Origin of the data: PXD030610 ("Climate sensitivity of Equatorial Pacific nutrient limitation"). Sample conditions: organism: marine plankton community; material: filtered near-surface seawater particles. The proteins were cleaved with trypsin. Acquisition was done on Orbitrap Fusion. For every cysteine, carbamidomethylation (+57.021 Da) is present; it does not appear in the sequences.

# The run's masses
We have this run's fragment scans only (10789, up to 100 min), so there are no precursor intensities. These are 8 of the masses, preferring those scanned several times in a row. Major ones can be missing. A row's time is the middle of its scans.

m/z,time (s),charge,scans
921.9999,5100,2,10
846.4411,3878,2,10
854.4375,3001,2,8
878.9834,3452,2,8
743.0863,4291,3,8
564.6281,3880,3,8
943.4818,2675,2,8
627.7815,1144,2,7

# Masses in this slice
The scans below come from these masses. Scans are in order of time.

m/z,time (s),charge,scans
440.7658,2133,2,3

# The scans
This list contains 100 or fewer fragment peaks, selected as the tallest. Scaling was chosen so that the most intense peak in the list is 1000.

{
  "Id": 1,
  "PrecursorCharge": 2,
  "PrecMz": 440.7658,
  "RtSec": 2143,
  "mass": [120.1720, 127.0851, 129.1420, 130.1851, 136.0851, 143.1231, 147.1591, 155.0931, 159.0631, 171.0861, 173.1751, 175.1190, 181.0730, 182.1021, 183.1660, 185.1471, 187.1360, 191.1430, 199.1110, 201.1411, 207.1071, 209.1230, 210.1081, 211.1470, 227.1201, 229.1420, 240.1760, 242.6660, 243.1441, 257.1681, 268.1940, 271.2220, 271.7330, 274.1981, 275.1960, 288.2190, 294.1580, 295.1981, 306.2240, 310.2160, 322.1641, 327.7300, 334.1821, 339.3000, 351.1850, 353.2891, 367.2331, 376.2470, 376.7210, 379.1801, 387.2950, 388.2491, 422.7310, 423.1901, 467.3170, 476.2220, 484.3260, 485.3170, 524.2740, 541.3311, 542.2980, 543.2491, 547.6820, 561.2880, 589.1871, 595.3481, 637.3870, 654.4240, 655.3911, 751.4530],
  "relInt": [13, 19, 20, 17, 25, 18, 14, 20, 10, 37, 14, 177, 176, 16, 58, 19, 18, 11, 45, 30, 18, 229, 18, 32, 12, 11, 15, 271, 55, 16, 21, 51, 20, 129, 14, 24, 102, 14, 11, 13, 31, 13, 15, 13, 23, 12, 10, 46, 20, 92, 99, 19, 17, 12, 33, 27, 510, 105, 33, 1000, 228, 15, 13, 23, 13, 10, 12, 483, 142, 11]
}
Proposed peptide: EPLGPLVR, 98%
Matched peaks: y5 541.3311, y4 484.3260, y6 654.4240, y4++ 242.6660, y1 175.1190, y2 274.1981, y7++ 376.2470, a2 199.1110, int. PL 211.1470, b3-H2O 322.1641, y2-NH3 257.1681, y2 iso1 275.1960, y6++ 327.7300, int. PLV 310.2160, y6-NH3 637.3870, y7 751.4530, int. GPLV 367.2331

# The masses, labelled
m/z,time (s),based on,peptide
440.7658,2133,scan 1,EPLGPLVR